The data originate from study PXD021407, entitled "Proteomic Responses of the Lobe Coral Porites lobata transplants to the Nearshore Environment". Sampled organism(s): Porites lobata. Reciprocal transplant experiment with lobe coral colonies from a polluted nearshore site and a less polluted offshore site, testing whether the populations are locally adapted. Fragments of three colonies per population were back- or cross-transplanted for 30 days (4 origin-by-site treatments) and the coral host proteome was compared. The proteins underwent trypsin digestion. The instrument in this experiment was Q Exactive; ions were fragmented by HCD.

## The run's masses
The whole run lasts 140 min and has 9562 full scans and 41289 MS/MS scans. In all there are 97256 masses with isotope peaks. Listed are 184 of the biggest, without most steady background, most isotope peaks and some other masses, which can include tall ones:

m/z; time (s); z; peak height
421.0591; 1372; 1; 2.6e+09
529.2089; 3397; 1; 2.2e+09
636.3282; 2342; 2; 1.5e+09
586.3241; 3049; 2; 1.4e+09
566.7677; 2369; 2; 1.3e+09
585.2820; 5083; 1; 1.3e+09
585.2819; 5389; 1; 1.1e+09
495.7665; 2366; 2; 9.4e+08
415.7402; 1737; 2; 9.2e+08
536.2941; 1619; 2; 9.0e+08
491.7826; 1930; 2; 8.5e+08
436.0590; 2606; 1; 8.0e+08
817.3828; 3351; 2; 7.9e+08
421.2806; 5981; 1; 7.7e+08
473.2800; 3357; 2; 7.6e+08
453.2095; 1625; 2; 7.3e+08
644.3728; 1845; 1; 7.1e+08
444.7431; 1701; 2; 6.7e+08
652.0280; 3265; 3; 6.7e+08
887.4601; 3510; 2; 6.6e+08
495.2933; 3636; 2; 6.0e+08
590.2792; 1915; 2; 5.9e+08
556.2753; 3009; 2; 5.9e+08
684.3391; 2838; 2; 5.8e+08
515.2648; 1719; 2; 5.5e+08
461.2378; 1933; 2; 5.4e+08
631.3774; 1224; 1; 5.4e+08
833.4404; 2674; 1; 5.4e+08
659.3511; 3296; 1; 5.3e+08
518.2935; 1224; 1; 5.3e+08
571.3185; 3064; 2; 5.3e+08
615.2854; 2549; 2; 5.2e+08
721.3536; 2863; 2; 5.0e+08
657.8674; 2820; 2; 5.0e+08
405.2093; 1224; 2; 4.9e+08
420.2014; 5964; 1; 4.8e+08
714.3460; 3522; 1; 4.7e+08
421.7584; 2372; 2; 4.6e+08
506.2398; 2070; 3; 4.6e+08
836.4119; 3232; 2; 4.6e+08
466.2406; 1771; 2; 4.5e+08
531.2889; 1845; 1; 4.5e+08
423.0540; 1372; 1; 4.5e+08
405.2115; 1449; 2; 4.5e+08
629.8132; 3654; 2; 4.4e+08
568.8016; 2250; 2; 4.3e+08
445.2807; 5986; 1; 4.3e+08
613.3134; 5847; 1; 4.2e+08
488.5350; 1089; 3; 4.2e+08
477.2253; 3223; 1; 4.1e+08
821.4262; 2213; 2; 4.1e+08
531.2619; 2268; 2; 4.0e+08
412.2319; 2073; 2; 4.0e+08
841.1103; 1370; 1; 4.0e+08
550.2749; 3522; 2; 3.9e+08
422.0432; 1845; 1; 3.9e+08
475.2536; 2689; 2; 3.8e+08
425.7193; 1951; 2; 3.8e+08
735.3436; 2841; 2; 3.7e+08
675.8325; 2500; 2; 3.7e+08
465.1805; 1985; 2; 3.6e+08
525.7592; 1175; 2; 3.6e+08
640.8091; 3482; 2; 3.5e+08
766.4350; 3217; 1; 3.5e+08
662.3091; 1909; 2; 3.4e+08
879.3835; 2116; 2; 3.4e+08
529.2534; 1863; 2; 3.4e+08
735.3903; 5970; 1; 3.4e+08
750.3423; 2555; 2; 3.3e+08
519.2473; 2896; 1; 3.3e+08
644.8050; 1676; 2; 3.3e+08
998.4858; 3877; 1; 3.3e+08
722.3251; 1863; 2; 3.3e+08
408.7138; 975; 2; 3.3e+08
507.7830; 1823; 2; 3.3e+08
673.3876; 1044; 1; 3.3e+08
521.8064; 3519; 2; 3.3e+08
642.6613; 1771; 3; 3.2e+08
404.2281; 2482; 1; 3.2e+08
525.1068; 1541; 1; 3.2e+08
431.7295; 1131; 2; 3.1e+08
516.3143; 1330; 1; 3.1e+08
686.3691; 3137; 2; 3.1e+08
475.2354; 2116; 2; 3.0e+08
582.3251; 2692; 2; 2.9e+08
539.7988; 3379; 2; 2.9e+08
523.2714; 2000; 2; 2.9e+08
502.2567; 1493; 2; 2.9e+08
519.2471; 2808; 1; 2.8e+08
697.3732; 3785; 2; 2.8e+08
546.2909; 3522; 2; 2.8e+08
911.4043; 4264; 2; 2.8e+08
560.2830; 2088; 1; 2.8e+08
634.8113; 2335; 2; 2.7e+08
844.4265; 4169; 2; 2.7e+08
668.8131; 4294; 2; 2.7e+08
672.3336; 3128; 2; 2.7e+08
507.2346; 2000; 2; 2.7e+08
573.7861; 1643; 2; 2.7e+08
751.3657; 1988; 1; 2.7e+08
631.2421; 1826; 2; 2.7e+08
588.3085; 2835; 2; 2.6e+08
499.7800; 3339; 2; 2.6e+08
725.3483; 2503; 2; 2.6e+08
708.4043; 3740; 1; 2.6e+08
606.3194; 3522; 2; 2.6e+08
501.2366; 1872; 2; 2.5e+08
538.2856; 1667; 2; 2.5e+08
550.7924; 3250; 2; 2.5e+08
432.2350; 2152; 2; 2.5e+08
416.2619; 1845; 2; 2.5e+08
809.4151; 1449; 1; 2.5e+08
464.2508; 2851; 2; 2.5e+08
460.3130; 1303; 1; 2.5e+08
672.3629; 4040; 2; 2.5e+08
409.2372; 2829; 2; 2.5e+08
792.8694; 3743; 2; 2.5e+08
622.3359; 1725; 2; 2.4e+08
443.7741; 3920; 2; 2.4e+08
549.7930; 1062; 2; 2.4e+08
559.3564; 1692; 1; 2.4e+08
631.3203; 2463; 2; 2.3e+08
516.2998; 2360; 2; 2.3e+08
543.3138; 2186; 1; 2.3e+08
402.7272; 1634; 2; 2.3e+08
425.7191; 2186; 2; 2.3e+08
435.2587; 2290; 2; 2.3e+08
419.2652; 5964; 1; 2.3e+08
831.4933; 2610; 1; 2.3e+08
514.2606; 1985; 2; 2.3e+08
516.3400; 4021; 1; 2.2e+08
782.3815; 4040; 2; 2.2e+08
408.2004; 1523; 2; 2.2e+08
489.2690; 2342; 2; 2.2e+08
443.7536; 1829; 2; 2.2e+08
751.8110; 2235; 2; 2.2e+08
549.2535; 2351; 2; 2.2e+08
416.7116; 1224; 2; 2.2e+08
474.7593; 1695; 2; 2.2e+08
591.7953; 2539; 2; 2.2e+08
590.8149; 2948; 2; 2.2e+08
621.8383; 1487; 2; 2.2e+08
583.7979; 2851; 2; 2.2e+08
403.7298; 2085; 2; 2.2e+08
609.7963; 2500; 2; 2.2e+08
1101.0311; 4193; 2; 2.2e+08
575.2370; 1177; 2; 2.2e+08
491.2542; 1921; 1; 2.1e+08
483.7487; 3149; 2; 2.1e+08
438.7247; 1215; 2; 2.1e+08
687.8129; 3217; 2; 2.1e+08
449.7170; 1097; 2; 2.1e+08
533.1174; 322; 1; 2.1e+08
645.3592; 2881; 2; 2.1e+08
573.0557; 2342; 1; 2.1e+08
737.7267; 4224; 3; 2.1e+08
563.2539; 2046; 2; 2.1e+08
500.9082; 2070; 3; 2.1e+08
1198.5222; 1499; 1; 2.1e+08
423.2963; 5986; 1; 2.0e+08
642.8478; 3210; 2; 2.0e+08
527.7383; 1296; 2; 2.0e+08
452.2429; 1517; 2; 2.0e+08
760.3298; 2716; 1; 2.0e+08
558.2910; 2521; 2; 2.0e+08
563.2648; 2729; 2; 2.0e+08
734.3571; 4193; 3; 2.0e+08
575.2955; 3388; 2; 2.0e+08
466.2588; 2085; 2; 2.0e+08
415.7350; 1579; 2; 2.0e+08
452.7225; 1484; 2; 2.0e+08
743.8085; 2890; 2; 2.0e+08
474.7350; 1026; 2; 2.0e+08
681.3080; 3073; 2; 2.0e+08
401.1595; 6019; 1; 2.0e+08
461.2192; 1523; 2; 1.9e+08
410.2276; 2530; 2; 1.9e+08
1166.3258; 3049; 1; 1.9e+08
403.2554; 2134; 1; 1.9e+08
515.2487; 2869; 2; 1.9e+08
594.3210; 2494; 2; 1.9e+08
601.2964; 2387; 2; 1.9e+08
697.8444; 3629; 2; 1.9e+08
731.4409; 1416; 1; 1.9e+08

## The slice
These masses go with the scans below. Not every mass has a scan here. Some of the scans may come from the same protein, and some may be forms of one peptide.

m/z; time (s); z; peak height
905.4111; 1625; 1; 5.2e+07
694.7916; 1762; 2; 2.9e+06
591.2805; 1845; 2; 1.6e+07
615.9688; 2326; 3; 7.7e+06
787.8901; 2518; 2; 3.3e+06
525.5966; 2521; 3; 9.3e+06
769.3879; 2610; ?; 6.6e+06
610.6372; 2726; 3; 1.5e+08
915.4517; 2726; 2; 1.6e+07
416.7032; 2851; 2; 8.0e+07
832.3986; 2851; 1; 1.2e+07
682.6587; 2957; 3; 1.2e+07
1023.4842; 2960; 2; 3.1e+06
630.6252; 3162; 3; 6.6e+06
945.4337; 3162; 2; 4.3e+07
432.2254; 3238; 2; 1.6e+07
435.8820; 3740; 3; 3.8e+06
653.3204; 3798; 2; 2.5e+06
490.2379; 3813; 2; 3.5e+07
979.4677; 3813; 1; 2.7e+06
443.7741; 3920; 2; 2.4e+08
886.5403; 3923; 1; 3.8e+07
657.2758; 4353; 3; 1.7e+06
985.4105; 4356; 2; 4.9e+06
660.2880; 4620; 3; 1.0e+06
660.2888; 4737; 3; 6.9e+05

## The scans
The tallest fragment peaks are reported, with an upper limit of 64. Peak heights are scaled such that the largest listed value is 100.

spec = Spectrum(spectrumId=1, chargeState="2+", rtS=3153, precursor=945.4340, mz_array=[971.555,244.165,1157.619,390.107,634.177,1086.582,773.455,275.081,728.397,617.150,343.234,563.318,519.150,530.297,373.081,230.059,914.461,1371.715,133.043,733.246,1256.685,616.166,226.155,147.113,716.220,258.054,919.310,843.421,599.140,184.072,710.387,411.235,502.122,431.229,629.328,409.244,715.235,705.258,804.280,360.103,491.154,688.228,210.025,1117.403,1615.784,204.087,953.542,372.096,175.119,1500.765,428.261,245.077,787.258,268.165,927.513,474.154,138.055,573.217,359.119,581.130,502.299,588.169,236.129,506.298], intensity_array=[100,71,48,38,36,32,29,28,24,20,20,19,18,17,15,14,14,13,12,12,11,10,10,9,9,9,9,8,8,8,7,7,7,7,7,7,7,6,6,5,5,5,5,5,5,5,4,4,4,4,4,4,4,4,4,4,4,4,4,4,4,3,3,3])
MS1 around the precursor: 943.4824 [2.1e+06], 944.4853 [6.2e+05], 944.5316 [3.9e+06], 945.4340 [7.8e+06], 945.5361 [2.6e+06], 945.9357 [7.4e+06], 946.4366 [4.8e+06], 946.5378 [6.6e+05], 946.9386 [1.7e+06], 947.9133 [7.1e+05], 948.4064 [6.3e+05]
Peaks accounted for: y1 (147.113), y2 (244.165), y3 (343.234), y4 (506.298), y5 (563.318), y7 (773.455), y9 (971.555), y10 (1086.582), y11 (1157.619), y12 (1256.685), y13 (1371.715), y14 (1500.765), y15 (1615.784), b2 (275.081), b3 (390.107), b4 (519.150), b5 (634.177), b6 (733.246), b7 (804.280), b8 (919.310), b10 (1117.403), y2-H2O (226.155), y9-H2O (953.542), b2-NH3 (258.054), b3-H2O (372.096), b3-NH3 (373.081), b4-NH3 (502.122), b5-H2O (616.166), b5-NH3 (617.150), b6-H2O (715.235), b6-NH3 (716.220), b7-NH3 (787.258), a1 (133.043), a4 (491.154), int. DE (245.077), int. PIG (268.165), int. NDE (359.119), int. DED (360.103), int. PTPI (409.244), int. PIGY (431.229), int. PIGYV (530.297), int. PTPIGY (629.328)
Best match: C[+57.0215]NDEDVADPTPIGYVPK
P(correct): 99%
Protein: phosphoenolpyruvate carboxykinase (GTP) (PLOB_00004381, A0ABN8QBF0)

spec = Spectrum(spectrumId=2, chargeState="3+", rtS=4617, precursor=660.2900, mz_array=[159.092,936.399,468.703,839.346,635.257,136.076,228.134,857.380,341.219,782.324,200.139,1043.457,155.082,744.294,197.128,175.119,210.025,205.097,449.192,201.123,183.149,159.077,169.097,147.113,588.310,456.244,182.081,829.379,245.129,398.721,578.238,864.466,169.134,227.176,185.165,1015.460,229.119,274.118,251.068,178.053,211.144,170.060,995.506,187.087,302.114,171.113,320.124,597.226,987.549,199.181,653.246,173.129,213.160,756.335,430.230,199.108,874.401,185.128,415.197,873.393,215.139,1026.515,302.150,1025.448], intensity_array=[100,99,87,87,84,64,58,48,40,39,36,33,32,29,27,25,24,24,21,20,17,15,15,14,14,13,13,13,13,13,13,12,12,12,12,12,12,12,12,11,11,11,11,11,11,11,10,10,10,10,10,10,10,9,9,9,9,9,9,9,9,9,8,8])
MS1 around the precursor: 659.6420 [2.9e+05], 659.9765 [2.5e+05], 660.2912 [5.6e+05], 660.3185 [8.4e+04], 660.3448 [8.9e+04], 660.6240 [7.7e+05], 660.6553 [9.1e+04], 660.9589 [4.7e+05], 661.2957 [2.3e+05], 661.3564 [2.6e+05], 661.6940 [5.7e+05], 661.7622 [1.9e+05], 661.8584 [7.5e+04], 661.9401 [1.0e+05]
Peaks accounted for: y1 (175.119), y3 (449.192), y4 (578.238), y5 (635.257), y6 (782.324), y7 (839.346), y8 (936.399), y8(2+) (468.703), b2 (159.077), b6 (597.226), b7 (744.294), b8 (857.380), b9 (1043.457), b9-H2O (1025.448), a8 (829.379), a9 (1015.460), int. PG (155.082), int. GF (205.097), int. PGF (302.150), W immonium (159.092)
Best match: TGEDGHFLWPGFGENC[+57.0215]R
P(correct): 99%
Protein: phosphoenolpyruvate carboxykinase (GTP) (PLOB_00004381, A0ABN8QBF0)

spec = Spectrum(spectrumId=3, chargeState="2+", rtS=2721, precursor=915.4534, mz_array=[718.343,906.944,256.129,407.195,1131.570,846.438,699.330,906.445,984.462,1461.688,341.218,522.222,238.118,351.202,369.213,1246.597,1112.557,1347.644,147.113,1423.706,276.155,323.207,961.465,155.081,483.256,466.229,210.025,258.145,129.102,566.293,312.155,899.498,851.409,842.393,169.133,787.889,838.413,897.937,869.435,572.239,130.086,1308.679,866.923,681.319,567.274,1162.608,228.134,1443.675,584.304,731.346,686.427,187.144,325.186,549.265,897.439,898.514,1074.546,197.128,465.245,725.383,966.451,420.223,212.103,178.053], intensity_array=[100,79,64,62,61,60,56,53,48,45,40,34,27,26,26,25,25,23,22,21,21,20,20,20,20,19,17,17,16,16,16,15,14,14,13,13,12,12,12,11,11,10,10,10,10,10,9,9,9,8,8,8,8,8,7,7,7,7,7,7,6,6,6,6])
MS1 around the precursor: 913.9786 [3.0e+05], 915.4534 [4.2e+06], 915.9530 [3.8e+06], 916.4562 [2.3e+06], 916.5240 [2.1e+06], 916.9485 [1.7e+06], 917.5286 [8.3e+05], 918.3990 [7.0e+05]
Peaks accounted for: y1 (147.113), y2 (276.155), y3 (407.195), y4 (522.222), y6 (718.343), y7 (846.438), y8 (961.465), y9 (1074.546), y10 (1131.570), y10(2+) (566.293), y11 (1246.597), y12 (1347.644), y13 (1461.688), y13(2+) (731.346), y14(2+) (787.889), y15(2+) (838.413), y16(2+) (866.923), b2 (155.081), b3 (256.129), b4 (369.213), b5 (483.256), b6 (584.304), b7 (699.330), b9 (869.435), b10 (984.462), b11 (1112.557), b13 (1308.679), b14 (1423.706), b16(2+) (842.393), y1-H2O (129.102), y1-NH3 (130.086), y2-H2O (258.145), y13-H2O (1443.675), b3-H2O (238.118), b4-H2O (351.202), b5-H2O (465.245), b5-NH3 (466.229), b6-NH3 (567.274), b7-H2O (681.319), b10-H2O (966.451), a3 (228.134), a4 (341.218), parent-H2O(2+) (906.445), parent-NH3(2+) (906.944), int. PV-CO (169.133), int. PV (197.128), int. PVD (312.155), int. PVDME (572.239)
Best match: PGTINTDGLDKPVDMEK
P(correct): 99%
Protein: phosphoenolpyruvate carboxykinase (GTP) (PLOB_00004381, A0ABN8QBF0)

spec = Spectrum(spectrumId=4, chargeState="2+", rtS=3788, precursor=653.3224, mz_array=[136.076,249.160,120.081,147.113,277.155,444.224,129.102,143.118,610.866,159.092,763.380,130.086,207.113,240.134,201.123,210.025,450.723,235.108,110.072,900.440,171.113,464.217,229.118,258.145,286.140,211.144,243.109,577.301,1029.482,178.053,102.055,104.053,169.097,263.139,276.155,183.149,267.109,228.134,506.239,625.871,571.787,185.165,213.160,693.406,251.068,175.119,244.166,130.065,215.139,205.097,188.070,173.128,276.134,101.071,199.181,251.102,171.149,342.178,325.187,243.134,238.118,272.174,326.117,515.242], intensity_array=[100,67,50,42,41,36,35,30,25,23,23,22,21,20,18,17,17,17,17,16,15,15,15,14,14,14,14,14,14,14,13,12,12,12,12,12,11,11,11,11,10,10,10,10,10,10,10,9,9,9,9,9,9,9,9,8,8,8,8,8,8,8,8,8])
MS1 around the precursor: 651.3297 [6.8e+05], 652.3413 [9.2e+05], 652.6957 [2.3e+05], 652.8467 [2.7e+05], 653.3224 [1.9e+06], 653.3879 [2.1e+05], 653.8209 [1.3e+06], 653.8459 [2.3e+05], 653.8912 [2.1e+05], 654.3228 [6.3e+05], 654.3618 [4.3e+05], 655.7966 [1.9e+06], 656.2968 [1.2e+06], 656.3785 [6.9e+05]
Peaks accounted for: y1 (147.113), y2 (276.155), y4 (464.217), y5 (577.301), y6 (763.380), y7 (900.440), y7(2+) (450.723), y8 (1029.482), y8(2+) (515.242), y9(2+) (571.787), b2 (277.155), y1-H2O (129.102), y1-NH3 (130.086), y2-H2O (258.145), y8-H2O(2+) (506.239), a2 (249.160), int. LG-CO (143.118), int. LG (171.113), int. LE-CO (215.139), int. LE (243.134), int. EH (267.109), E immonium (102.055), M immonium (104.053), H immonium (110.072), Y immonium (136.076), W immonium (159.092)
Best match: YLEHWLGMEK
P(correct): 90%
Protein: phosphoenolpyruvate carboxykinase (GTP) (PLOB_00004381, A0ABN8QBF0)

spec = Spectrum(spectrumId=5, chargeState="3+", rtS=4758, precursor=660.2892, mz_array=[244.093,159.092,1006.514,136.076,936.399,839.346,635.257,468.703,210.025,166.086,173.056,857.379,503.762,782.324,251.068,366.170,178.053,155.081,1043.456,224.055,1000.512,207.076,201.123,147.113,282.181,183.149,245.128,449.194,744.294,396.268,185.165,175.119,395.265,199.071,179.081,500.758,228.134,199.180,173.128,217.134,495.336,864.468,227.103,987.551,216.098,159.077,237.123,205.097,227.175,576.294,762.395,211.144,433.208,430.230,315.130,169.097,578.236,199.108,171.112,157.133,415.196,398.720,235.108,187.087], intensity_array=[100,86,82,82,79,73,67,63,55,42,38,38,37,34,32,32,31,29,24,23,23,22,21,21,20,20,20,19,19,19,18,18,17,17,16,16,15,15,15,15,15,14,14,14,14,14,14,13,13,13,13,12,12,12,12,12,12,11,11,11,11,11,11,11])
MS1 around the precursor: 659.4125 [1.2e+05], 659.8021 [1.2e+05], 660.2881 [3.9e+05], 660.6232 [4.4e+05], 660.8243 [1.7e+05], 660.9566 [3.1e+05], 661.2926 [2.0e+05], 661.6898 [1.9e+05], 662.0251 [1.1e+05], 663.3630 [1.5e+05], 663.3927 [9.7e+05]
The same precursor as scan 2, but 2 min later. Recurring here: that scan's y1, y3, y4, y5, y6, y7, y8 and y8(2+).
Peaks accounted for: y1 (175.119), y3 (449.194), y4 (578.236), y5 (635.257), y6 (782.324), y7 (839.346), y8 (936.399), y8(2+) (468.703), b2 (159.077), b7 (744.294), b8 (857.379), b9 (1043.456), W immonium (159.092)
Best match: TGEDGHFLWPGFGENC[+57.0215]R
P(correct): 99%
Protein: phosphoenolpyruvate carboxykinase (GTP) (PLOB_00004381, A0ABN8QBF0)

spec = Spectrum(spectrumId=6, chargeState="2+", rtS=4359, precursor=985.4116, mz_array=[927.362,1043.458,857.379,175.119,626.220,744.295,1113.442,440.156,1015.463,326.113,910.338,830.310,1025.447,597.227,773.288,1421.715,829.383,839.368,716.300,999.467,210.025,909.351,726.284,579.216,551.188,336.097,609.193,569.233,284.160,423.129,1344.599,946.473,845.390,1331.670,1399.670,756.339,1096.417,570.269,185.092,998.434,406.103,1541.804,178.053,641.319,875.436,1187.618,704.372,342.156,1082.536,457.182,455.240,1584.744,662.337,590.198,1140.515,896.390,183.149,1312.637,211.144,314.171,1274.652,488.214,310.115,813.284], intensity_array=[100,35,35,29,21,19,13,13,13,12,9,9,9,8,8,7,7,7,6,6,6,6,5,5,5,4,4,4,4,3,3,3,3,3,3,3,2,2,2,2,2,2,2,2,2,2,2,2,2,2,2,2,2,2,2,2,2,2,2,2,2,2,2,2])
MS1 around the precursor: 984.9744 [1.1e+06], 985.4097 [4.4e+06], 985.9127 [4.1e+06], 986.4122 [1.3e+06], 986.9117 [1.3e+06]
Relative to scan 5, this peptide measures about 9.04 Da lighter. Recurring here: that scan's b7, b8, b9 and y1. Shifted by that mass: that scan's y3 to 440.156, y5 to 626.220, y6 to 773.288, y7 to 830.310, y8 to 927.362.
Peaks accounted for: y1 (175.119), y2 (326.113), y3 (440.156), y5 (626.220), y6 (773.288), y7 (830.310), y8 (927.362), y9 (1113.442), b6 (597.227), b7 (744.295), b8 (857.379), b9 (1043.458), b10 (1140.515), b12 (1344.599), y3-NH3 (423.129), y4-H2O (551.188), y5-NH3 (609.193), y7-NH3 (813.284), y8-H2O (909.351), y8-NH3 (910.338), y9-NH3 (1096.417), b6-H2O (579.216), b7-H2O (726.284), b8-H2O (839.368), b9-H2O (1025.447), a6 (569.233), a7 (716.300), a8 (829.383), a9 (1015.463), int. DGH (310.115), int. GHF (342.156), int. GHFL (455.240), int. DGHF (457.182), int. PGFGE (488.214)
Best match: TGEDGHFLWPGFGENC[+47.9847]R
P(correct): 90%
Protein: phosphoenolpyruvate carboxykinase (GTP) (PLOB_00004381, A0ABN8QBF0)

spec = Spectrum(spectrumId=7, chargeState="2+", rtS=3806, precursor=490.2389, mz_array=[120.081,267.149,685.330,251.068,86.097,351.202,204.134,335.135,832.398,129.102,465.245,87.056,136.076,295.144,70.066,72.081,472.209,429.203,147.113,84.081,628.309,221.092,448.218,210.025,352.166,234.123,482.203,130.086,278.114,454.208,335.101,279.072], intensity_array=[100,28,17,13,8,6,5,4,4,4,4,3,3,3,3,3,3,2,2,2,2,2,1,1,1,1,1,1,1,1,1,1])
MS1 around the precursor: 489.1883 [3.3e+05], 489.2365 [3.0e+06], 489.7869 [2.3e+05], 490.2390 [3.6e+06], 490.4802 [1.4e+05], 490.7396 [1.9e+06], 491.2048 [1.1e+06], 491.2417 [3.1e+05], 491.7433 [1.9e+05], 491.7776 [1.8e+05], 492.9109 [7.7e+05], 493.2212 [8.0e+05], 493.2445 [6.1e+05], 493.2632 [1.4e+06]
Peaks accounted for: y1 (147.113), y2 (204.134), y3 (351.202), y4 (465.245), y5 (628.309), y6 (685.330), y7 (832.398), b2 (295.144), b3 (352.166), y1-H2O (129.102), y1-NH3 (130.086), y4-NH3 (448.218), a2 (267.149), int. GY (221.092), int. YN (278.114), int. GYN (335.135), int. FGYN (482.203), K-NH3 immonium (84.081), N immonium (87.056), F immonium (120.081), Y immonium (136.076)
Best match: FFGYNFGK
P(correct): 99%
Protein: phosphoenolpyruvate carboxykinase (GTP) (PLOB_00004381, A0ABN8QBF0)

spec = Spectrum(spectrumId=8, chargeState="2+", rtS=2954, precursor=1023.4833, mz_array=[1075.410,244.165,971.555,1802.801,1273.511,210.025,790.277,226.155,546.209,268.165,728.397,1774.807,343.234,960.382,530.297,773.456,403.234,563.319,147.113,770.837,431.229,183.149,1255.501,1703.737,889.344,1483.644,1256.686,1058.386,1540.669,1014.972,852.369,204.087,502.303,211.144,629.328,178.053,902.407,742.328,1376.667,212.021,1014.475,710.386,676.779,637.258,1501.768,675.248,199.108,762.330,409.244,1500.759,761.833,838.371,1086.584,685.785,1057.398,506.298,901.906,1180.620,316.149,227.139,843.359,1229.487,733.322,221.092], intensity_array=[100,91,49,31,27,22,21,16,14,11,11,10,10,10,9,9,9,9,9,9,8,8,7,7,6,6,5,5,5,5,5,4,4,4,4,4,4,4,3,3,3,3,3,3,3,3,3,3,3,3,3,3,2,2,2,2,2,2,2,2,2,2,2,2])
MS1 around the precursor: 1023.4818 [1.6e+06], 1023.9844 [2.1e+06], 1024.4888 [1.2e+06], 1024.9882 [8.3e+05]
Compared with scan 1, this peptide measures about 156.10 Da heavier. Recurring here: scan 1's y3, y4, y5, y7, y9, y10, y12 and y14. Moved by the same mass: that scan's b3 to 546.209 (b4 here), b4 to 675.248 (b5 here), b5 to 790.277 (b6 here), b6 to 889.344 (b7 here), b7 to 960.382 (b8 here).
Peaks accounted for: y1 (147.113), y2 (244.165), y3 (343.234), y4 (506.298), y5 (563.319), y7 (773.456), y9 (971.555), y10 (1086.584), y12 (1256.686), y14 (1500.759), b4 (546.209), b5 (675.248), b6 (790.277), b7 (889.344), b8 (960.382), b9 (1075.410), b11 (1273.511), b11(2+) (637.258), b12(2+) (685.785), b13 (1483.644), b13(2+) (742.328), b14 (1540.669), b14(2+) (770.837), b15 (1703.737), b15(2+) (852.369), b16 (1802.801), b16(2+) (901.906), y2-H2O (226.155), y2-NH3 (227.139), b9-H2O (1057.398), b9-NH3 (1058.386), b11-H2O (1255.501), b12-H2O(2+) (676.779), b13-H2O(2+) (733.322), b14-H2O(2+) (761.833), b14-NH3(2+) (762.330), b15-H2O(2+) (843.359), a16 (1774.807), parent-H2O(2+) (1014.475), parent-NH3(2+) (1014.972), int. PI-CO (183.149), int. PT (199.108), int. PI (211.144), int. GY (221.092), int. PIG (268.165), int. PTPI (409.244), int. PIGY (431.229), int. PIGYV (530.297), int. PTPIGY (629.328), b16(2+) M+1 (902.407), y14 M+1 (1501.768)
Best match: RC[+57.0215]NDEDVADPTPIGYVPK
P(correct): 99%
Protein: phosphoenolpyruvate carboxykinase (GTP) (PLOB_00004381, A0ABN8QBF0)

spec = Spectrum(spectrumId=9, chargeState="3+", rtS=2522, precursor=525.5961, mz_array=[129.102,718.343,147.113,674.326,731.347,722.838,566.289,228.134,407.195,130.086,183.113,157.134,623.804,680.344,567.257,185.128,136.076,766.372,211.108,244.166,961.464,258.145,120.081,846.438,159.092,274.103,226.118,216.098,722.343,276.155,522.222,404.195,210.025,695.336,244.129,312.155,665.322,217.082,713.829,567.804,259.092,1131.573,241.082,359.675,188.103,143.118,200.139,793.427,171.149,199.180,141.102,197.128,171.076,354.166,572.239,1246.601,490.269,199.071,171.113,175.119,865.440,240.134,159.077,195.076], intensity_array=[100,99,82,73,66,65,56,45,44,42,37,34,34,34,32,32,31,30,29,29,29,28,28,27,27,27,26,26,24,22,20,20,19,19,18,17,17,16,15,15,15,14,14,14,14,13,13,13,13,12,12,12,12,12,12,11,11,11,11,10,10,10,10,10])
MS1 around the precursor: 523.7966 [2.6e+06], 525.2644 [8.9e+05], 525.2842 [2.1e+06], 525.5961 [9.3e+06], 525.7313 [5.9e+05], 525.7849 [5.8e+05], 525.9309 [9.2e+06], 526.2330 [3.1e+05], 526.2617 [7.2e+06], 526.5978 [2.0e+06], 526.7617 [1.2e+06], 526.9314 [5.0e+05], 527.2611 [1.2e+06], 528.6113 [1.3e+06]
Against scan 3, this peptide measures about 255.13 Da lighter. Shared peaks include that scan's y4, y6, y7, y8, y10, y10(2+), y11 and y13(2+). Moved by the same mass: that scan's b5 to 228.134 (b2 here).
Peaks accounted for: y1 (147.113), y2 (276.155), y3 (407.195), y4 (522.222), y6 (718.343), y6(2+) (359.675), y7 (846.438), y8 (961.464), y10 (1131.573), y10(2+) (566.289), y11 (1246.601), y11(2+) (623.804), y12(2+) (674.326), y13(2+) (731.347), b2 (228.134), y1-H2O (129.102), y1-NH3 (130.086), y2-H2O (258.145), y12-H2O(2+) (665.322), y13-H2O(2+) (722.343), y13-NH3(2+) (722.838), b2-NH3 (211.108), b3-NH3 (312.155), a2 (200.139), int. GL-CO (143.118), int. GL (171.113), int. NT-CO (188.103), int. PV (197.128), int. TD-H2O (199.071), int. NT (216.098), int. TD (217.082), int. DK (244.129), int. TDG (274.103), int. PVDME (572.239)
Best match: INTDGLDKPVDMEK
P(correct): 99%
Protein: phosphoenolpyruvate carboxykinase (GTP) (PLOB_00004381, A0ABN8QBF0)

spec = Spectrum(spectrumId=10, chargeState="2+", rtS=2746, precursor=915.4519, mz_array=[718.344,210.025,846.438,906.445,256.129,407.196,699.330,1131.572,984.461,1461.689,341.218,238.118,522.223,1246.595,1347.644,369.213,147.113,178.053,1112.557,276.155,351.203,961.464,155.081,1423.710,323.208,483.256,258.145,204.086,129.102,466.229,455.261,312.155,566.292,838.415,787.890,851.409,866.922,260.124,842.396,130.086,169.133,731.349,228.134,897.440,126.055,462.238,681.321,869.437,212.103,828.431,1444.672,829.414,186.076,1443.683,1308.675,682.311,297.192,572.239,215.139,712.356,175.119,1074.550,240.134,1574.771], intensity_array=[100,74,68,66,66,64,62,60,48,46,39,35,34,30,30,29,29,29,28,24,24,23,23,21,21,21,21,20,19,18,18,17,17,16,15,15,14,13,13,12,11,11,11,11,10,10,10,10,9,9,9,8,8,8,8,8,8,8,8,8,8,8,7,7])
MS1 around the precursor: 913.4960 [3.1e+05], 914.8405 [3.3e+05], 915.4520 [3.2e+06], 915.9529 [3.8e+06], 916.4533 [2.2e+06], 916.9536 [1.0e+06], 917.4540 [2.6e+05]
Same precursor as scan 3 and at about the same time. Recurring here: scan 3's y10(2+), y11, y12, y13, y13(2+), y14(2+), y15(2+) and y16(2+).
Peaks accounted for: y1 (147.113), y2 (276.155), y3 (407.196), y4 (522.223), y6 (718.344), y7 (846.438), y8 (961.464), y9 (1074.550), y10 (1131.572), y10(2+) (566.292), y11 (1246.595), y12 (1347.644), y13 (1461.689), y13(2+) (731.349), y14 (1574.771), y14(2+) (787.890), y15(2+) (838.415), y16(2+) (866.922), b2 (155.081), b3 (256.129), b4 (369.213), b5 (483.256), b7 (699.330), b9 (869.437), b10 (984.461), b11 (1112.557), b13 (1308.675), b14 (1423.710), b14(2+) (712.356), b16(2+) (842.396), y1-H2O (129.102), y1-NH3 (130.086), y2-H2O (258.145), y7-H2O (828.431), y7-NH3 (829.414), y13-H2O (1443.683), y13-NH3 (1444.672), b3-H2O (238.118), b4-H2O (351.203), b5-NH3 (466.229), b7-H2O (681.321), a3 (228.134), a4 (341.218), a5 (455.261), parent-H2O(2+) (906.445), int. TI (215.139), int. PVD (312.155), int. PVDME (572.239)
Best match: PGTINTDGLDKPVDMEK
P(correct): 99%
Protein: phosphoenolpyruvate carboxykinase (GTP) (PLOB_00004381, A0ABN8QBF0)

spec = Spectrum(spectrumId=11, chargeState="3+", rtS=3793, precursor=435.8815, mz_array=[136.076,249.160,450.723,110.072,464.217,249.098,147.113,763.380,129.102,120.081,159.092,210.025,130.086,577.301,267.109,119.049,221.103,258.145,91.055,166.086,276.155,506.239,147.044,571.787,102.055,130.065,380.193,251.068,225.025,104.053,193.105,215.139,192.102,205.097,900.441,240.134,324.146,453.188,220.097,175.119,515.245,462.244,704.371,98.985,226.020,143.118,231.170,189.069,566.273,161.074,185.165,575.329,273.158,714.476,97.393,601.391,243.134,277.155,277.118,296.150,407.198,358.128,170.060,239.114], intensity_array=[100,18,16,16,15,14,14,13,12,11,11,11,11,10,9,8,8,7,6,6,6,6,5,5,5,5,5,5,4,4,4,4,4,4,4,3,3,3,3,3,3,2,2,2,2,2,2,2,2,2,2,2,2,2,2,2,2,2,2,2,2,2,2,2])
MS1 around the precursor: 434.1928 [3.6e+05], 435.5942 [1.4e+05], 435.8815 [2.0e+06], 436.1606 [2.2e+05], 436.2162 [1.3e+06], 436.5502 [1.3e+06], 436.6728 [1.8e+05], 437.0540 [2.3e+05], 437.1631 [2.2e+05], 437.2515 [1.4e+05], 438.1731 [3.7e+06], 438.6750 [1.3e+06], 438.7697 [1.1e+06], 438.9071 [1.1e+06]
The same neutral mass as scan 4, in a different charge state and at about the same time. Recurring here: scan 4's y2, y4, y5, y6, y7, y7(2+), y8(2+) and y9(2+).
Peaks accounted for: y1 (147.113), y2 (276.155), y3 (407.198), y4 (464.217), y5 (577.301), y6 (763.380), y7 (900.441), y7(2+) (450.723), y8(2+) (515.245), y9(2+) (571.787), b2 (277.155), y1-H2O (129.102), y1-NH3 (130.086), y2-H2O (258.145), y8-H2O(2+) (506.239), a2 (249.160), int. GM-CO (161.074), int. GM (189.069), int. LE-CO (215.139), int. EH-CO (239.114), int. LE (243.134), int. EH-H2O (249.098), int. EH (267.109), int. HW-CO (296.150), int. HW (324.146), int. LEH (380.193), int. EHW (453.188), int. LEHW (566.273), E immonium (102.055), M immonium (104.053), H immonium (110.072), Y immonium (136.076), W immonium (159.092)
Best match: YLEHWLGMEK
P(correct): 99%
Protein: phosphoenolpyruvate carboxykinase (GTP) (PLOB_00004381, A0ABN8QBF0)

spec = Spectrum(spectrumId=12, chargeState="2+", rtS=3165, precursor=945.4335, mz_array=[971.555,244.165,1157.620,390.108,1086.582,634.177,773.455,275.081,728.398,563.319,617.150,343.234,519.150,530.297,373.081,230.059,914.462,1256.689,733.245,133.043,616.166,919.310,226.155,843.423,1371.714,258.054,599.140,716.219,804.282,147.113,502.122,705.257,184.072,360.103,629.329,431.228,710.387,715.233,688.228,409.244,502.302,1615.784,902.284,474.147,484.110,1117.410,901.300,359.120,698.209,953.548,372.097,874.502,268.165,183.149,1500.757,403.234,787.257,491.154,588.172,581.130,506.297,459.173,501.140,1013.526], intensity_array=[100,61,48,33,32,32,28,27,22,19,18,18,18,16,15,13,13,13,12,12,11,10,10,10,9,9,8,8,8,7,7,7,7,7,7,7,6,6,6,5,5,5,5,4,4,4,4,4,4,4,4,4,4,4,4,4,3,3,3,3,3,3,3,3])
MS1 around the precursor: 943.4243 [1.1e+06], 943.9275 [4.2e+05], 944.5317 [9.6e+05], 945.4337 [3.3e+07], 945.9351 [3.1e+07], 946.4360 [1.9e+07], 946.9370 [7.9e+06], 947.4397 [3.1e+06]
Same precursor as scan 1 and at about the same time. The peaks in common include scan 1's y7, y9, y10, y11, y12, y13, y14 and y15.
Peaks accounted for: y1 (147.113), y2 (244.165), y3 (343.234), y4 (506.297), y5 (563.319), y7 (773.455), y8 (874.502), y9 (971.555), y10 (1086.582), y11 (1157.620), y12 (1256.689), y13 (1371.714), y14 (1500.757), y15 (1615.784), b2 (275.081), b3 (390.108), b4 (519.150), b5 (634.177), b6 (733.245), b7 (804.282), b8 (919.310), b10 (1117.410), y2-H2O (226.155), y9-H2O (953.548), b2-NH3 (258.054), b3-H2O (372.097), b3-NH3 (373.081), b4-H2O (501.140), b4-NH3 (502.122), b5-H2O (616.166), b5-NH3 (617.150), b6-H2O (715.233), b6-NH3 (716.219), b7-NH3 (787.257), b8-H2O (901.300), b8-NH3 (902.284), a1 (133.043), a4 (491.154), int. PIG (268.165), int. NDE (359.120), int. DED (360.103), int. PTPI (409.244), int. PIGY (431.228), int. DEDV (459.173), int. NDED (474.147), int. PIGYV (530.297), int. PTPIGY (629.329)
Best match: C[+57.0215]NDEDVADPTPIGYVPK
P(correct): 99%
Protein: phosphoenolpyruvate carboxykinase (GTP) (PLOB_00004381, A0ABN8QBF0)

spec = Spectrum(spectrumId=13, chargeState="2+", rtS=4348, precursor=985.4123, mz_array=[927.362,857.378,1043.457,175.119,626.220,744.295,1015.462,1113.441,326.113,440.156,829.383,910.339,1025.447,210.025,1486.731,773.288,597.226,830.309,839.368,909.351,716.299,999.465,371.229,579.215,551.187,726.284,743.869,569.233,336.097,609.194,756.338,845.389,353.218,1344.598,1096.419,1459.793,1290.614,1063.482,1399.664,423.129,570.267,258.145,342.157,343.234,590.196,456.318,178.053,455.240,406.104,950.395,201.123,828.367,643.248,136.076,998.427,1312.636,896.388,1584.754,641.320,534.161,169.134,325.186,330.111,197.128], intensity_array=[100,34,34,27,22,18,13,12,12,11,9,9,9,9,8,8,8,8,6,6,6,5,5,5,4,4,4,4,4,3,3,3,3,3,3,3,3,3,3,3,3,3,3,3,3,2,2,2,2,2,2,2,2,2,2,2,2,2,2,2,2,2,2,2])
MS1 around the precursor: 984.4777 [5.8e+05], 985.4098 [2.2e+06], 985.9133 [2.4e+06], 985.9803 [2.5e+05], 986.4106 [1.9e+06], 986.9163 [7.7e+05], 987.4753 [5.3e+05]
Same precursor as scan 6 and at about the same time. Shared peaks include that scan's y1, y2, y3, y5, y6, y7, y8 and y9.
Peaks accounted for: y1 (175.119), y2 (326.113), y3 (440.156), y5 (626.220), y6 (773.288), y7 (830.309), y8 (927.362), y9 (1113.441), b6 (597.226), b7 (744.295), b8 (857.378), b9 (1043.457), b12 (1344.598), y3-NH3 (423.129), y4-H2O (551.187), y5-NH3 (609.194), y8-H2O (909.351), y8-NH3 (910.339), y9-NH3 (1096.419), b6-H2O (579.215), b7-H2O (726.284), b8-H2O (839.368), b9-H2O (1025.447), a6 (569.233), a7 (716.299), a8 (829.383), a9 (1015.462), int. GHF (342.157), int. GHFL (455.240)
Best match: TGEDGHFLWPGFGENC[+47.9847]R
P(correct): 90%
Protein: phosphoenolpyruvate carboxykinase (GTP) (PLOB_00004381, A0ABN8QBF0)

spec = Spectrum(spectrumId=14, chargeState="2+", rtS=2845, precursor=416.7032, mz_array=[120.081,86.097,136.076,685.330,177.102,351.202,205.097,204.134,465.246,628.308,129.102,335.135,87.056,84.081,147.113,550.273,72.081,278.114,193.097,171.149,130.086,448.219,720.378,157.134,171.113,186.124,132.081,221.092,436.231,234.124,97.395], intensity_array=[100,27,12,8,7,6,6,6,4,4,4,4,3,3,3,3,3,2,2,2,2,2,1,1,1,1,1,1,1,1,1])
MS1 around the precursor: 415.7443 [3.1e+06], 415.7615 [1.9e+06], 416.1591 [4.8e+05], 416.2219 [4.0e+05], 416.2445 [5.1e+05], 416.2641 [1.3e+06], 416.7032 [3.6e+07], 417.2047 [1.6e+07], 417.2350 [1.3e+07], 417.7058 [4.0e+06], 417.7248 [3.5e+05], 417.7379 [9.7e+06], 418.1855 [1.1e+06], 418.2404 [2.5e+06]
Compared with scan 7, this peptide measures about 147.07 Da lighter. Shared peaks include that scan's y1, y2, y3, y4, y5 and y6. Shifted by that mass: scan 7's b3 to 205.097 (b2 here).
Peaks accounted for: y1 (147.113), y2 (204.134), y3 (351.202), y4 (465.246), y5 (628.308), y6 (685.330), b2 (205.097), y1-H2O (129.102), y1-NH3 (130.086), y2-H2O (186.124), y4-NH3 (448.219), a2 (177.102), int. GY-CO (193.097), int. GY (221.092), int. YN (278.114), int. GYN (335.135), K-NH3 immonium (84.081), N immonium (87.056), F immonium (120.081), Y immonium (136.076)
Best match: FGYNFGK
P(correct): 99%
Protein: phosphoenolpyruvate carboxykinase (GTP) (PLOB_00004381, A0ABN8QBF0)

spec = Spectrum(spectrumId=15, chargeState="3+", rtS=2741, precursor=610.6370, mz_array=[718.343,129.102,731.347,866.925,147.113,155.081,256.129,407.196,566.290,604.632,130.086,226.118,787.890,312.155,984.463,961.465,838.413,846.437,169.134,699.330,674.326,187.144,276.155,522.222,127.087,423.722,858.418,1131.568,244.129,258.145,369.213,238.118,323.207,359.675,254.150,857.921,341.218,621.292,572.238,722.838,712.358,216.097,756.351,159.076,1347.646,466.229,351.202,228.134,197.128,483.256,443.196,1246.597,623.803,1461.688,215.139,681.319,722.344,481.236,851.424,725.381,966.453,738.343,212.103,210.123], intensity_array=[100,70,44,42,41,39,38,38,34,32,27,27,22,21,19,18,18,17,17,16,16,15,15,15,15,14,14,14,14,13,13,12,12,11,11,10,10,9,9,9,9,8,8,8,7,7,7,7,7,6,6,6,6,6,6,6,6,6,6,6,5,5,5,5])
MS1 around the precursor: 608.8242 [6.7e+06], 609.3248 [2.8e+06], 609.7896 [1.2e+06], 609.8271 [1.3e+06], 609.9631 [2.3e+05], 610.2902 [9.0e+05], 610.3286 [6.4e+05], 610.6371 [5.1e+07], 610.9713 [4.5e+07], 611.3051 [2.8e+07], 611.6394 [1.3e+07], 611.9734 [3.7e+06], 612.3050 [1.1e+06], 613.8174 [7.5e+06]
The same neutral mass as scan 10, at another charge and at about the same time. Recurring here: that scan's y10(2+), y11, y12, y13, y13(2+), y14(2+), y15(2+) and y16(2+).
Peaks accounted for: y1 (147.113), y2 (276.155), y3 (407.196), y4 (522.222), y5 (621.292), y6 (718.343), y6(2+) (359.675), y7 (846.437), y7(2+) (423.722), y8 (961.465), y8(2+) (481.236), y10 (1131.568), y10(2+) (566.290), y11 (1246.597), y11(2+) (623.803), y12 (1347.646), y12(2+) (674.326), y13 (1461.688), y13(2+) (731.347), y14(2+) (787.890), y15(2+) (838.413), y16(2+) (866.925), b2 (155.081), b3 (256.129), b4 (369.213), b5 (483.256), b7 (699.330), b8 (756.351), b10 (984.463), b14(2+) (712.358), y1-H2O (129.102), y1-NH3 (130.086), y2-H2O (258.145), y13-H2O(2+) (722.344), y13-NH3(2+) (722.838), y16-H2O(2+) (857.921), y16-NH3(2+) (858.418), b3-H2O (238.118), b4-H2O (351.202), b5-NH3 (466.229), b7-H2O (681.319), b8-H2O (738.343), b9-H2O (851.424), b10-H2O (966.453), a2 (127.087), a3 (228.134), a4 (341.218), parent-H2O(3+) (604.632), int. GT (159.076), int. PV-CO (169.134), int. TI-CO (187.144), int. PV (197.128), int. TI (215.139), int. NT (216.097), int. DK (244.129), int. PVD (312.155), int. PVDM (443.196), int. PVDME (572.238)
Best match: PGTINTDGLDKPVDMEK
P(correct): 99%
Protein: phosphoenolpyruvate carboxykinase (GTP) (PLOB_00004381, A0ABN8QBF0)

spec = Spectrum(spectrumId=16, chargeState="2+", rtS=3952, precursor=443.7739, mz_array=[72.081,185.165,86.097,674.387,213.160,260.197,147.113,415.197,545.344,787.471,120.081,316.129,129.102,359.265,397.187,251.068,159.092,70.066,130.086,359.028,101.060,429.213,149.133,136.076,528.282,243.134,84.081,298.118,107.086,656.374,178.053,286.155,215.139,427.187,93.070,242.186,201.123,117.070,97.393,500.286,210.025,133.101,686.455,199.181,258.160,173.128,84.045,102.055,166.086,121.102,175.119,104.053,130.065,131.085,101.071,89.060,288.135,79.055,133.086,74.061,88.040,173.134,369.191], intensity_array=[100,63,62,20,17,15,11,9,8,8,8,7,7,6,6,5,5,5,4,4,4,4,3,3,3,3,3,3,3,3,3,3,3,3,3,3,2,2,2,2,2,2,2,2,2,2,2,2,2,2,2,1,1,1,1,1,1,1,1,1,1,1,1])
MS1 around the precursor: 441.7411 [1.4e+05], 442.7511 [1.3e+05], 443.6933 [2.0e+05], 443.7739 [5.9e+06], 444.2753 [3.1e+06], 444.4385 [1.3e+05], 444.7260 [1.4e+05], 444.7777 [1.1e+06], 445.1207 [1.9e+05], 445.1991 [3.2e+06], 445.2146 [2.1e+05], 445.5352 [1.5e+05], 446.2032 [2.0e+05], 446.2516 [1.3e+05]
Peaks accounted for: y1 (147.113), y2 (260.197), y3 (359.265), y4 (545.344), y5 (674.387), y6 (787.471), b2 (213.160), b4 (528.282), y1-H2O (129.102), y1-NH3 (130.086), y2-H2O (242.186), y5-H2O (656.374), a2 (185.165), a4 (500.286), int. LE-CO (215.139), int. LE (243.134), int. WV-CO (258.160), int. WV (286.155), int. EW-CO (288.135), int. EW-H2O (298.118), int. EW (316.129), int. EWV-H2O (397.187), int. EWV (415.197), int. LEW (429.213), V immonium (72.081), E-H2O immonium (84.045), K-NH3 immonium (84.081), L/I immonium (86.097), E immonium (102.055), W immonium (159.092)
Best match: VLEWVLK
P(correct): 99%
Protein: phosphoenolpyruvate carboxykinase (GTP) (PLOB_00004381, A0ABN8QBF0)

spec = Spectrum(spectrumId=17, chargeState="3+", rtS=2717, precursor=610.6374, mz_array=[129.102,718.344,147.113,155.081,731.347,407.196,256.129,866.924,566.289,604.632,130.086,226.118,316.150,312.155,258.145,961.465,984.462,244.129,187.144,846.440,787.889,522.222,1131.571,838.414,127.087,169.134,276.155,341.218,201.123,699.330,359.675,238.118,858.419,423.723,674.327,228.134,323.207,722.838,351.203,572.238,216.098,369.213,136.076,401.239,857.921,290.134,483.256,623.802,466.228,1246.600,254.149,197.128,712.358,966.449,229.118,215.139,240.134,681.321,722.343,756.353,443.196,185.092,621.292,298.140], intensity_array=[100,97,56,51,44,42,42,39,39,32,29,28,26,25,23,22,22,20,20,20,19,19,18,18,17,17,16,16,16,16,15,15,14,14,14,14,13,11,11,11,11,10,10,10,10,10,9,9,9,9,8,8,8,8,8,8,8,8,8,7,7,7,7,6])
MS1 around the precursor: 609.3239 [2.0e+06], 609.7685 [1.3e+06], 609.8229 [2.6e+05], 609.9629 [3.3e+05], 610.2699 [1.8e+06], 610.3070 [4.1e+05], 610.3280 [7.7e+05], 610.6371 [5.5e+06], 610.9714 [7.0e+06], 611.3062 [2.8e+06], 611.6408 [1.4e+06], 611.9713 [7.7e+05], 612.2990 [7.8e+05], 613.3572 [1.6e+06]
Same neutral mass as scan 10, at another charge and at about the same time. Shared peaks include that scan's y8, y10, y10(2+), y11, y13(2+), y14(2+), y15(2+) and y16(2+).
Peaks accounted for: y1 (147.113), y2 (276.155), y3 (407.196), y4 (522.222), y5 (621.292), y6 (718.344), y6(2+) (359.675), y7 (846.440), y7(2+) (423.723), y8 (961.465), y10 (1131.571), y10(2+) (566.289), y11 (1246.600), y11(2+) (623.802), y12(2+) (674.327), y13(2+) (731.347), y14(2+) (787.889), y15(2+) (838.414), y16(2+) (866.924), b2 (155.081), b3 (256.129), b4 (369.213), b5 (483.256), b7 (699.330), b8 (756.353), b10 (984.462), b14(2+) (712.358), y1-H2O (129.102), y1-NH3 (130.086), y2-H2O (258.145), y13-H2O(2+) (722.343), y13-NH3(2+) (722.838), y16-H2O(2+) (857.921), y16-NH3(2+) (858.419), b3-H2O (238.118), b4-H2O (351.203), b5-NH3 (466.228), b7-H2O (681.321), b10-H2O (966.449), a2 (127.087), a3 (228.134), a4 (341.218), parent-H2O(3+) (604.632), int. PV-CO (169.134), int. TI-CO (187.144), int. PV (197.128), int. LD-CO (201.123), int. TI (215.139), int. NT (216.098), int. LD (229.118), int. DK (244.129), int. PVD (312.155), int. PVDM (443.196), int. PVDME (572.238)
Best match: PGTINTDGLDKPVDMEK
P(correct): 99%
Protein: phosphoenolpyruvate carboxykinase (GTP) (PLOB_00004381, A0ABN8QBF0)

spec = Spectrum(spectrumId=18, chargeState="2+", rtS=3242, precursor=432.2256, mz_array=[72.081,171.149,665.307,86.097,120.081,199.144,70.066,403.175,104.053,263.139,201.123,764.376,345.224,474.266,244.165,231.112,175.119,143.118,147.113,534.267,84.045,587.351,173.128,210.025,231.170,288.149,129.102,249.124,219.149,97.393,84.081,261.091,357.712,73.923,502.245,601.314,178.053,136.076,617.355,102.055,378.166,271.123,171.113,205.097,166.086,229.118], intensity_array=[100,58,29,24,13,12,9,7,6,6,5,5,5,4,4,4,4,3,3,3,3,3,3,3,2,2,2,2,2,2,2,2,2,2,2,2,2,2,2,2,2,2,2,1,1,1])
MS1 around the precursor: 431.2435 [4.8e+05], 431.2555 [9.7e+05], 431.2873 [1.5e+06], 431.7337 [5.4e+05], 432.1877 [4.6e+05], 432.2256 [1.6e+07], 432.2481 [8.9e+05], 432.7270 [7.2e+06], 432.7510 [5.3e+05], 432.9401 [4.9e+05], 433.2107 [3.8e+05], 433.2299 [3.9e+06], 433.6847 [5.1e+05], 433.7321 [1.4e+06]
Peaks accounted for: y1 (166.086), y2 (263.139), y3 (378.166), y4 (534.267), y5 (665.307), y6 (764.376), b2 (199.144), b5 (601.314), a2 (171.149), int. MR (288.149), int. MRD (403.175), int. VMRD (502.245), P immonium (70.066), V immonium (72.081), M immonium (104.053), F immonium (120.081)
Best match: VVMRDPF
P(correct): 99%
Protein: phosphoenolpyruvate carboxykinase (GTP) (PLOB_00004381, A0ABN8QBF0)

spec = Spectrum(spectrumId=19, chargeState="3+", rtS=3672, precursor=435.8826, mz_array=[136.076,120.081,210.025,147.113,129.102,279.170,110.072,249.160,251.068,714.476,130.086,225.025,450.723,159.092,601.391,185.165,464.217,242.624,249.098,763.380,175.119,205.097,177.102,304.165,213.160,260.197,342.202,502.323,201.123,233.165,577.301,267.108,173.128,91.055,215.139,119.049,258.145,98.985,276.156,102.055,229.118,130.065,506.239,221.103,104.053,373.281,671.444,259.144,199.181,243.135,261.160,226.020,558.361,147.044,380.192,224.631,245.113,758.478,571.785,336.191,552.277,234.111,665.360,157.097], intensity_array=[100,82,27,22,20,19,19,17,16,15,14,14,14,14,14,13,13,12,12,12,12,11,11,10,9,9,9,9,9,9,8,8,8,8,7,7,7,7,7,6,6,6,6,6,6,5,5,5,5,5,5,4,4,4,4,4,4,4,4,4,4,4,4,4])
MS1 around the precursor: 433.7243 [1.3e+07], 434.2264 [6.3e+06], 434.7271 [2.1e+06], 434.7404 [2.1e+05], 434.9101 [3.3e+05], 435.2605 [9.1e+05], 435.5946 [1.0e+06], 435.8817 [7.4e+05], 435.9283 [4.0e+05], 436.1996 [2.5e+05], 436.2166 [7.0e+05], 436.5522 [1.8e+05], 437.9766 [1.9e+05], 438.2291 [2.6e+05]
The same precursor as scan 11, but 2 min earlier. Recurring here: that scan's y1, y2, y4, y5, y6, y7(2+) and y9(2+).
Peaks accounted for: y1 (147.113), y2 (276.156), y4 (464.217), y5 (577.301), y6 (763.380), y7(2+) (450.723), y9(2+) (571.785), y1-H2O (129.102), y1-NH3 (130.086), y2-H2O (258.145), y8-H2O(2+) (506.239), b2-H2O (259.144), a2 (249.160), int. LEH (380.192), E immonium (102.055), M immonium (104.053), H immonium (110.072), Y immonium (136.076), W immonium (159.092)
Best match: YLEHWLGMEK
P(correct): 99%
Protein: phosphoenolpyruvate carboxykinase (GTP) (PLOB_00004381, A0ABN8QBF0)

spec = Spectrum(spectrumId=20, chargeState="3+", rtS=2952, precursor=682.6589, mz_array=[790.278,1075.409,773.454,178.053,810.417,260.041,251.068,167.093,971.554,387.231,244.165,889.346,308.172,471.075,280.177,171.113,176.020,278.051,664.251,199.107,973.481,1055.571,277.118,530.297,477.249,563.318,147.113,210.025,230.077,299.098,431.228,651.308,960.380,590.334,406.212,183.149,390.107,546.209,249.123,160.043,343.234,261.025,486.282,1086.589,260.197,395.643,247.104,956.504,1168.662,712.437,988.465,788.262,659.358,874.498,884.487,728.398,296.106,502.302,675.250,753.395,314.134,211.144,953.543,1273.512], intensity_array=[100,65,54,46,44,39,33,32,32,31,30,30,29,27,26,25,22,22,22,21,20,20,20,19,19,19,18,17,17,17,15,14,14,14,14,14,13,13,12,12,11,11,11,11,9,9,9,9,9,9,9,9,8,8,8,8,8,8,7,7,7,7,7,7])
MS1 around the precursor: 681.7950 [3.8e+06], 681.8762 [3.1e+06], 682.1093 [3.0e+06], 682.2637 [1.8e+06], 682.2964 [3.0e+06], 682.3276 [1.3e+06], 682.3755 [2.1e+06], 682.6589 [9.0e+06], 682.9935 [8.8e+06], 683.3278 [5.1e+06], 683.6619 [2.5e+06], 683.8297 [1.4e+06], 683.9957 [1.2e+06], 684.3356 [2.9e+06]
Same neutral mass as scan 8, at another charge and at about the same time. Shared peaks include that scan's b11, y1, y2, y3, y5, y7, y9 and y10.
Peaks accounted for: y1 (147.113), y2 (244.165), y3 (343.234), y5 (563.318), y7 (773.454), y7(2+) (387.231), y8 (874.498), y9 (971.554), y9(2+) (486.282), y10 (1086.589), b4 (546.209), b5 (675.250), b6 (790.278), b6(2+) (395.643), b7 (889.346), b8 (960.380), b9 (1075.409), b11 (1273.512), y9-H2O (953.543), int. DPT (314.134), int. C[+57.0215]ND (390.107), int. PIGY (431.228), int. PIGYV (530.297)
Best match: RC[+57.0215]NDEDVADPTPIGYVPK
P(correct): 99%
Protein: phosphoenolpyruvate carboxykinase (GTP) (PLOB_00004381, A0ABN8QBF0)

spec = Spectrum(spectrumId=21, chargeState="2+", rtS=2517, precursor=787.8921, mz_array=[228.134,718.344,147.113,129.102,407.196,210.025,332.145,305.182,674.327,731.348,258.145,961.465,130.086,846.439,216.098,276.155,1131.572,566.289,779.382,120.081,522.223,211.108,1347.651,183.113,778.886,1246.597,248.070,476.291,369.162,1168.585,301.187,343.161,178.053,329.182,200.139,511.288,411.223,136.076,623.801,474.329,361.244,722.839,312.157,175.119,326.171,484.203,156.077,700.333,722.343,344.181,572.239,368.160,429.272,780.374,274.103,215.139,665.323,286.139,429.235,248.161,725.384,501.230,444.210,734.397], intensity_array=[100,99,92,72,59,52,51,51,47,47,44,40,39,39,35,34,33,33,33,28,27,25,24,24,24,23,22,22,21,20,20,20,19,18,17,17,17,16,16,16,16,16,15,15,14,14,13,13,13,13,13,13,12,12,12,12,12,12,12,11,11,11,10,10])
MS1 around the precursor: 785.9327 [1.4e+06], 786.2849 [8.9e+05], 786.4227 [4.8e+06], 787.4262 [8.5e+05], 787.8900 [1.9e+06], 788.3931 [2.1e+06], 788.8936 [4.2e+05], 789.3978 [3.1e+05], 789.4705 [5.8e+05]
Same neutral mass as scan 9, at another charge and at about the same time. Recurring here: scan 9's y7, y8, y10, y10(2+), y11, y11(2+), y12(2+) and y13(2+).
Peaks accounted for: y1 (147.113), y2 (276.155), y3 (407.196), y4 (522.223), y6 (718.344), y7 (846.439), y8 (961.465), y10 (1131.572), y10(2+) (566.289), y11 (1246.597), y11(2+) (623.801), y12 (1347.651), y12(2+) (674.327), y13(2+) (731.348), b2 (228.134), b3 (329.182), b4 (444.210), b5 (501.230), b11 (1168.585), y1-H2O (129.102), y1-NH3 (130.086), y2-H2O (258.145), y6-H2O (700.333), y12-H2O(2+) (665.323), y13-H2O(2+) (722.343), y13-NH3(2+) (722.839), b2-NH3 (211.108), b3-NH3 (312.157), b5-NH3 (484.203), a2 (200.139), a3 (301.187), parent-H2O(2+) (778.886), parent-NH3(2+) (779.382), int. NT (216.098), int. TDG (274.103), int. DGL (286.139), int. PVDME (572.239)
Best match: INTDGLDKPVDMEK
P(correct): 99%
Protein: phosphoenolpyruvate carboxykinase (GTP) (PLOB_00004381, A0ABN8QBF0)

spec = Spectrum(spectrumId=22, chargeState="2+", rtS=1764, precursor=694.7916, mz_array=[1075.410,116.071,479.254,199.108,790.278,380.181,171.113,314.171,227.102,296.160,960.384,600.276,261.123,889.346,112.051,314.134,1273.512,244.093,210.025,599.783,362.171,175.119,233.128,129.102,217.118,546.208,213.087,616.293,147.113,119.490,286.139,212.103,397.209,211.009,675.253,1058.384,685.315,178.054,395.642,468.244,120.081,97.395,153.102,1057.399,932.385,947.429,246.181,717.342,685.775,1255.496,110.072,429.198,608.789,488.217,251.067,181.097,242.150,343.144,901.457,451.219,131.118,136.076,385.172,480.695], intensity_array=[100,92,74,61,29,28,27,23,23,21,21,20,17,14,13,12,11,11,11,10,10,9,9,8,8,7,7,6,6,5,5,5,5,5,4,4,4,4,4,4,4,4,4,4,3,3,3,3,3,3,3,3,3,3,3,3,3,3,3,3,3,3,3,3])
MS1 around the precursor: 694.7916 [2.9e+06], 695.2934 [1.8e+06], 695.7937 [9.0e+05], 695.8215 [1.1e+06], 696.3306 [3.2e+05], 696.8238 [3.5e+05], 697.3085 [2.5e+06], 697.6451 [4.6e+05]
Relative to scan 8, the neutral mass is about 657.38 Da lighter. The peaks in common include scan 8's b4, b5, b6, b7, b8, b9 and b11. Shifted by that mass: scan 8's y7 to 116.071 (y1 here), y9 to 314.171 (y3 here), y10 to 429.198 (y4 here).
Peaks accounted for: y1 (116.071), y2 (217.118), y3 (314.171), y4 (429.198), b4 (546.208), b5 (675.253), b6 (790.278), b6(2+) (395.642), b7 (889.346), b8 (960.384), b8(2+) (480.695), b9 (1075.410), b11 (1273.512), y2-H2O (199.108), y3-H2O (296.160), b9-H2O (1057.399), b9-NH3 (1058.384), b11-H2O (1255.496), a8 (932.385), int. VA (171.113), int. DP (213.087), int. DVA (286.139), int. DPT (314.134), int. ADPT (385.172)
Best match: RC[+57.0215]NDEDVADPTP
P(correct): 99%
Protein: phosphoenolpyruvate carboxykinase (GTP) (PLOB_00004381, A0ABN8QBF0)

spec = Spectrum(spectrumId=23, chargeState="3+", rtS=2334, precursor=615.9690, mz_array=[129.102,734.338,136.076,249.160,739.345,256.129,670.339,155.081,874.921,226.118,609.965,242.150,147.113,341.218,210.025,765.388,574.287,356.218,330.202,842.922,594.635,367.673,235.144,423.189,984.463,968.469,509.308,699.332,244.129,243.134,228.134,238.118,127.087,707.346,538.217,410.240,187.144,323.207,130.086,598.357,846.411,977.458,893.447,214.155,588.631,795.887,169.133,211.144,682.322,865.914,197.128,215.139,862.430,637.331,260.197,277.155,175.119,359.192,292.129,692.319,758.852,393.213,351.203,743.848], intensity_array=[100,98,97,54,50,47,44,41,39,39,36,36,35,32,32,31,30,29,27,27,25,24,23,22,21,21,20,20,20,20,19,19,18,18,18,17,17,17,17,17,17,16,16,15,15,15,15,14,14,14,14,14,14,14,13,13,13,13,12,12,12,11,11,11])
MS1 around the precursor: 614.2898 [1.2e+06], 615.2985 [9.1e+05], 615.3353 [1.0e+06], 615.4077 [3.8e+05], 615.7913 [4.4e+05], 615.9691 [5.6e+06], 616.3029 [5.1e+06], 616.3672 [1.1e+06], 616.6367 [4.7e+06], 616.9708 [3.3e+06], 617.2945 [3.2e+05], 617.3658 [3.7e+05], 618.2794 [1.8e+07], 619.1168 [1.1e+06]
Compared with scan 3, this peptide measures about 15.99 Da heavier. Shared peaks include that scan's b2, b3, b7, b10 and y1. Moved by the same mass: scan 3's y3 to 423.189, y4 to 538.217, y6 to 734.338, y7 to 862.430, y8 to 977.458.
Peaks accounted for: y1 (147.113), y3 (423.189), y4 (538.217), y6 (734.338), y6(2+) (367.673), y7 (862.430), y8 (977.458), y10(2+) (574.287), y12(2+) (682.322), y13(2+) (739.345), y14(2+) (795.887), y15(2+) (846.411), y16(2+) (874.921), b2 (155.081), b3 (256.129), b7 (699.332), b10 (984.463), y1-H2O (129.102), y1-NH3 (130.086), y3-CH4SO (359.192), y6-CH4SO (670.339), y13-CH4SO(2+) (707.346), y16-CH4SO(2+) (842.922), y16-H2O(2+) (865.914), b3-H2O (238.118), b4-H2O (351.203), a2 (127.087), a3 (228.134), parent-CH4SO(3+) (594.635), parent-H2O(3+) (609.965)
Best match: PGTINTDGLDKPVDM[+15.9949]EK
P(correct): 99%
Protein: phosphoenolpyruvate carboxykinase (GTP) (PLOB_00004381, A0ABN8QBF0)

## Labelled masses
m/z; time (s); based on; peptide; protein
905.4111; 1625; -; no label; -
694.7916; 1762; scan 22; RC[+57.0215]NDEDVADPTP; phosphoenolpyruvate carboxykinase (GTP) (A0ABN8QBF0)
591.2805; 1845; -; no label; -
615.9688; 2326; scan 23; PGTINTDGLDKPVDM[+15.9949]EK; phosphoenolpyruvate carboxykinase (GTP) (A0ABN8QBF0)
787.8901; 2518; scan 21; INTDGLDKPVDMEK; phosphoenolpyruvate carboxykinase (GTP) (A0ABN8QBF0)
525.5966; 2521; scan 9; INTDGLDKPVDMEK; phosphoenolpyruvate carboxykinase (GTP) (A0ABN8QBF0)
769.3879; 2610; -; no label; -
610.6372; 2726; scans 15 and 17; PGTINTDGLDKPVDMEK; phosphoenolpyruvate carboxykinase (GTP) (A0ABN8QBF0)
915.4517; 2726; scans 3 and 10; PGTINTDGLDKPVDMEK; phosphoenolpyruvate carboxykinase (GTP) (A0ABN8QBF0)
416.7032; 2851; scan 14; FGYNFGK; phosphoenolpyruvate carboxykinase (GTP) (A0ABN8QBF0)
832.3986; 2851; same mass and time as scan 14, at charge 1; FGYNFGK; phosphoenolpyruvate carboxykinase (GTP) (A0ABN8QBF0)
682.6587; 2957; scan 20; RC[+57.0215]NDEDVADPTPIGYVPK; phosphoenolpyruvate carboxykinase (GTP) (A0ABN8QBF0)
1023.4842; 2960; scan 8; RC[+57.0215]NDEDVADPTPIGYVPK; phosphoenolpyruvate carboxykinase (GTP) (A0ABN8QBF0)
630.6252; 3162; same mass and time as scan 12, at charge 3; C[+57.0215]NDEDVADPTPIGYVPK; phosphoenolpyruvate carboxykinase (GTP) (A0ABN8QBF0)
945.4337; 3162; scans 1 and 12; C[+57.0215]NDEDVADPTPIGYVPK; phosphoenolpyruvate carboxykinase (GTP) (A0ABN8QBF0)
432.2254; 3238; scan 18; VVMRDPF; phosphoenolpyruvate carboxykinase (GTP) (A0ABN8QBF0)
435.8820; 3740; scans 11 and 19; YLEHWLGMEK; phosphoenolpyruvate carboxykinase (GTP) (A0ABN8QBF0)
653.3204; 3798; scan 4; YLEHWLGMEK; phosphoenolpyruvate carboxykinase (GTP) (A0ABN8QBF0)
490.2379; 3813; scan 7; FFGYNFGK; phosphoenolpyruvate carboxykinase (GTP) (A0ABN8QBF0)
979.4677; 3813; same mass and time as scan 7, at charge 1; FFGYNFGK; phosphoenolpyruvate carboxykinase (GTP) (A0ABN8QBF0)
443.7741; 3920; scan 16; VLEWVLK; phosphoenolpyruvate carboxykinase (GTP) (A0ABN8QBF0)
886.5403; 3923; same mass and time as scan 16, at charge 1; VLEWVLK; phosphoenolpyruvate carboxykinase (GTP) (A0ABN8QBF0)
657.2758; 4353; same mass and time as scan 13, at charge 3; TGEDGHFLWPGFGENC[+47.9847]R; phosphoenolpyruvate carboxykinase (GTP) (A0ABN8QBF0)
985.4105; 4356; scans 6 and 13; TGEDGHFLWPGFGENC[+47.9847]R; phosphoenolpyruvate carboxykinase (GTP) (A0ABN8QBF0)
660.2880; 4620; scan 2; TGEDGHFLWPGFGENC[+57.0215]R; phosphoenolpyruvate carboxykinase (GTP) (A0ABN8QBF0)
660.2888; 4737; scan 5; TGEDGHFLWPGFGENC[+57.0215]R; phosphoenolpyruvate carboxykinase (GTP) (A0ABN8QBF0)

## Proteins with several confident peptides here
- Scans 1, 2, 3, 4, 5, 6, 7, 8, 9, 10, 11, 12, 13, 14, 15, 16, 17, 18, 19, 20, 21, 22 and 23: 11 peptides of phosphoenolpyruvate carboxykinase (GTP) (PLOB_00004381, A0ABN8QBF0). These scans cover residues 478-484, 489-506 and 522-580 of its 626 residues.